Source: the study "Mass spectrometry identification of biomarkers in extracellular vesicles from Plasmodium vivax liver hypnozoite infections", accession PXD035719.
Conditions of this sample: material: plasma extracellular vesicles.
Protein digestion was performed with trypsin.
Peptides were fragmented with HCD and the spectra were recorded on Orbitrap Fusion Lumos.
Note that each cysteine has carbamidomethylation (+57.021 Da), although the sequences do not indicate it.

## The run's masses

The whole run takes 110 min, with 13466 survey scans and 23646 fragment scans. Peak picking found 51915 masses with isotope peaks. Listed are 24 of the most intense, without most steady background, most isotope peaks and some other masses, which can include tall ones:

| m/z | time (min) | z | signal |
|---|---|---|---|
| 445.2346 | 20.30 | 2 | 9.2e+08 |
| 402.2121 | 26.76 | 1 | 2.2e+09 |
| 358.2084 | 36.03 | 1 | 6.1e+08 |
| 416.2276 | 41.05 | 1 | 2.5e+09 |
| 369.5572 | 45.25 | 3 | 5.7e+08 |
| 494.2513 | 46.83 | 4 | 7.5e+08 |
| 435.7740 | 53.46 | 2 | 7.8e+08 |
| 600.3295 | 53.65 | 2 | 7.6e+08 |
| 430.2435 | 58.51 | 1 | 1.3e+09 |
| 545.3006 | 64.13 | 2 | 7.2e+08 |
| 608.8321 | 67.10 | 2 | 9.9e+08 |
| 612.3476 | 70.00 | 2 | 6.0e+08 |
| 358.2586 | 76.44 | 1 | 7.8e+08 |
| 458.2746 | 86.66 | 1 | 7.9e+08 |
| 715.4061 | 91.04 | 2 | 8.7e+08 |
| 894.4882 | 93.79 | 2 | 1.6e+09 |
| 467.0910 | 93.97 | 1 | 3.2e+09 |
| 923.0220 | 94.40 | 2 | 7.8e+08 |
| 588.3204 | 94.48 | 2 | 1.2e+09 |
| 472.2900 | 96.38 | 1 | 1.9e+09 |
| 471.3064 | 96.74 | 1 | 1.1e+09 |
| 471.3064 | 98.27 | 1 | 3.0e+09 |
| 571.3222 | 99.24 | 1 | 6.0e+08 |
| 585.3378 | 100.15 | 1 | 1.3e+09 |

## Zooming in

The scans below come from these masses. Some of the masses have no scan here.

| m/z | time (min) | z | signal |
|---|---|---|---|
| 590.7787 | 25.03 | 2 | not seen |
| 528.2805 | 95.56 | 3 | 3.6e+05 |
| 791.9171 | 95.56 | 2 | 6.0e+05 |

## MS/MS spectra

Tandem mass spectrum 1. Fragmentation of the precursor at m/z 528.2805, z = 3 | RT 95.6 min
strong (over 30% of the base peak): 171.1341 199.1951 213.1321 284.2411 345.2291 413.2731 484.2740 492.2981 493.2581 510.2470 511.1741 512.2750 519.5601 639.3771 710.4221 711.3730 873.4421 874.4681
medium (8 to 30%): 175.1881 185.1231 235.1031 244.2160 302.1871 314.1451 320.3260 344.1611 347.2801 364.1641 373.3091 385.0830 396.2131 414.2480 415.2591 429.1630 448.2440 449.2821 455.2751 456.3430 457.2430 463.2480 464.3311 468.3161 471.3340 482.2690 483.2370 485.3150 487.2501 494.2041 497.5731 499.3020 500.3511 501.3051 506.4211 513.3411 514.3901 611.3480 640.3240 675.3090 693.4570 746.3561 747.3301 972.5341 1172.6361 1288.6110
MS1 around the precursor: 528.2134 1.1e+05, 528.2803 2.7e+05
Annotation: 345.23 is y3 +GLR, 492.30 is y4 +F, 639.38 is y5 +F, 710.42 is y6 +A, 972.53 is y8 +VY, 1172.64 is y10 +AE, 482.27 is b5, 873.44 is b8 +EVY, 675.31 is PDAEVY internal
Putative peptide: VVPDAEVYAFFGLR
Certainty: 0.99

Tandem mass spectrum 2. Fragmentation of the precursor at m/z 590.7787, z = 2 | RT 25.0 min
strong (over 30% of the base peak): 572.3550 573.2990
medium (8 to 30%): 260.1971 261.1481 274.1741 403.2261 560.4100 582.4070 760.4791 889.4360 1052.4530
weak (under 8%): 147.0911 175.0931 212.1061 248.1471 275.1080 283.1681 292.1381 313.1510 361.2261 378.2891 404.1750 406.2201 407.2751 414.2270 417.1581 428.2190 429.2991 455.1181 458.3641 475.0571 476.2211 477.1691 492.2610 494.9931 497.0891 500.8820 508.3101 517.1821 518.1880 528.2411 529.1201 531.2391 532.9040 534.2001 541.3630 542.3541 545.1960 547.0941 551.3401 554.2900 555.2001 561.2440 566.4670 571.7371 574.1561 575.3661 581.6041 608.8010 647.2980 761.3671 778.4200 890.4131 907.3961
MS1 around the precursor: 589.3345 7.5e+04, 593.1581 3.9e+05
Annotation: 403.23 is y3 +EVR, 647.30 is y5 +ED, 889.44 is y7 +EL, 1052.45 is y8 +M(diox), 292.14 is b2 +KM(diox), 907.40 is b7, 275.11 is b2-NH3
Putative peptide: KM(diox)ELEDEVR
Certainty: 0.90

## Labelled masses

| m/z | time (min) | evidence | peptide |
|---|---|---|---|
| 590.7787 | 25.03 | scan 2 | KM(diox)ELEDEVR |
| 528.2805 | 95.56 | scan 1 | VVPDAEVYAFFGLR |
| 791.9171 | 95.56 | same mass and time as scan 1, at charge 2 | VVPDAEVYAFFGLR |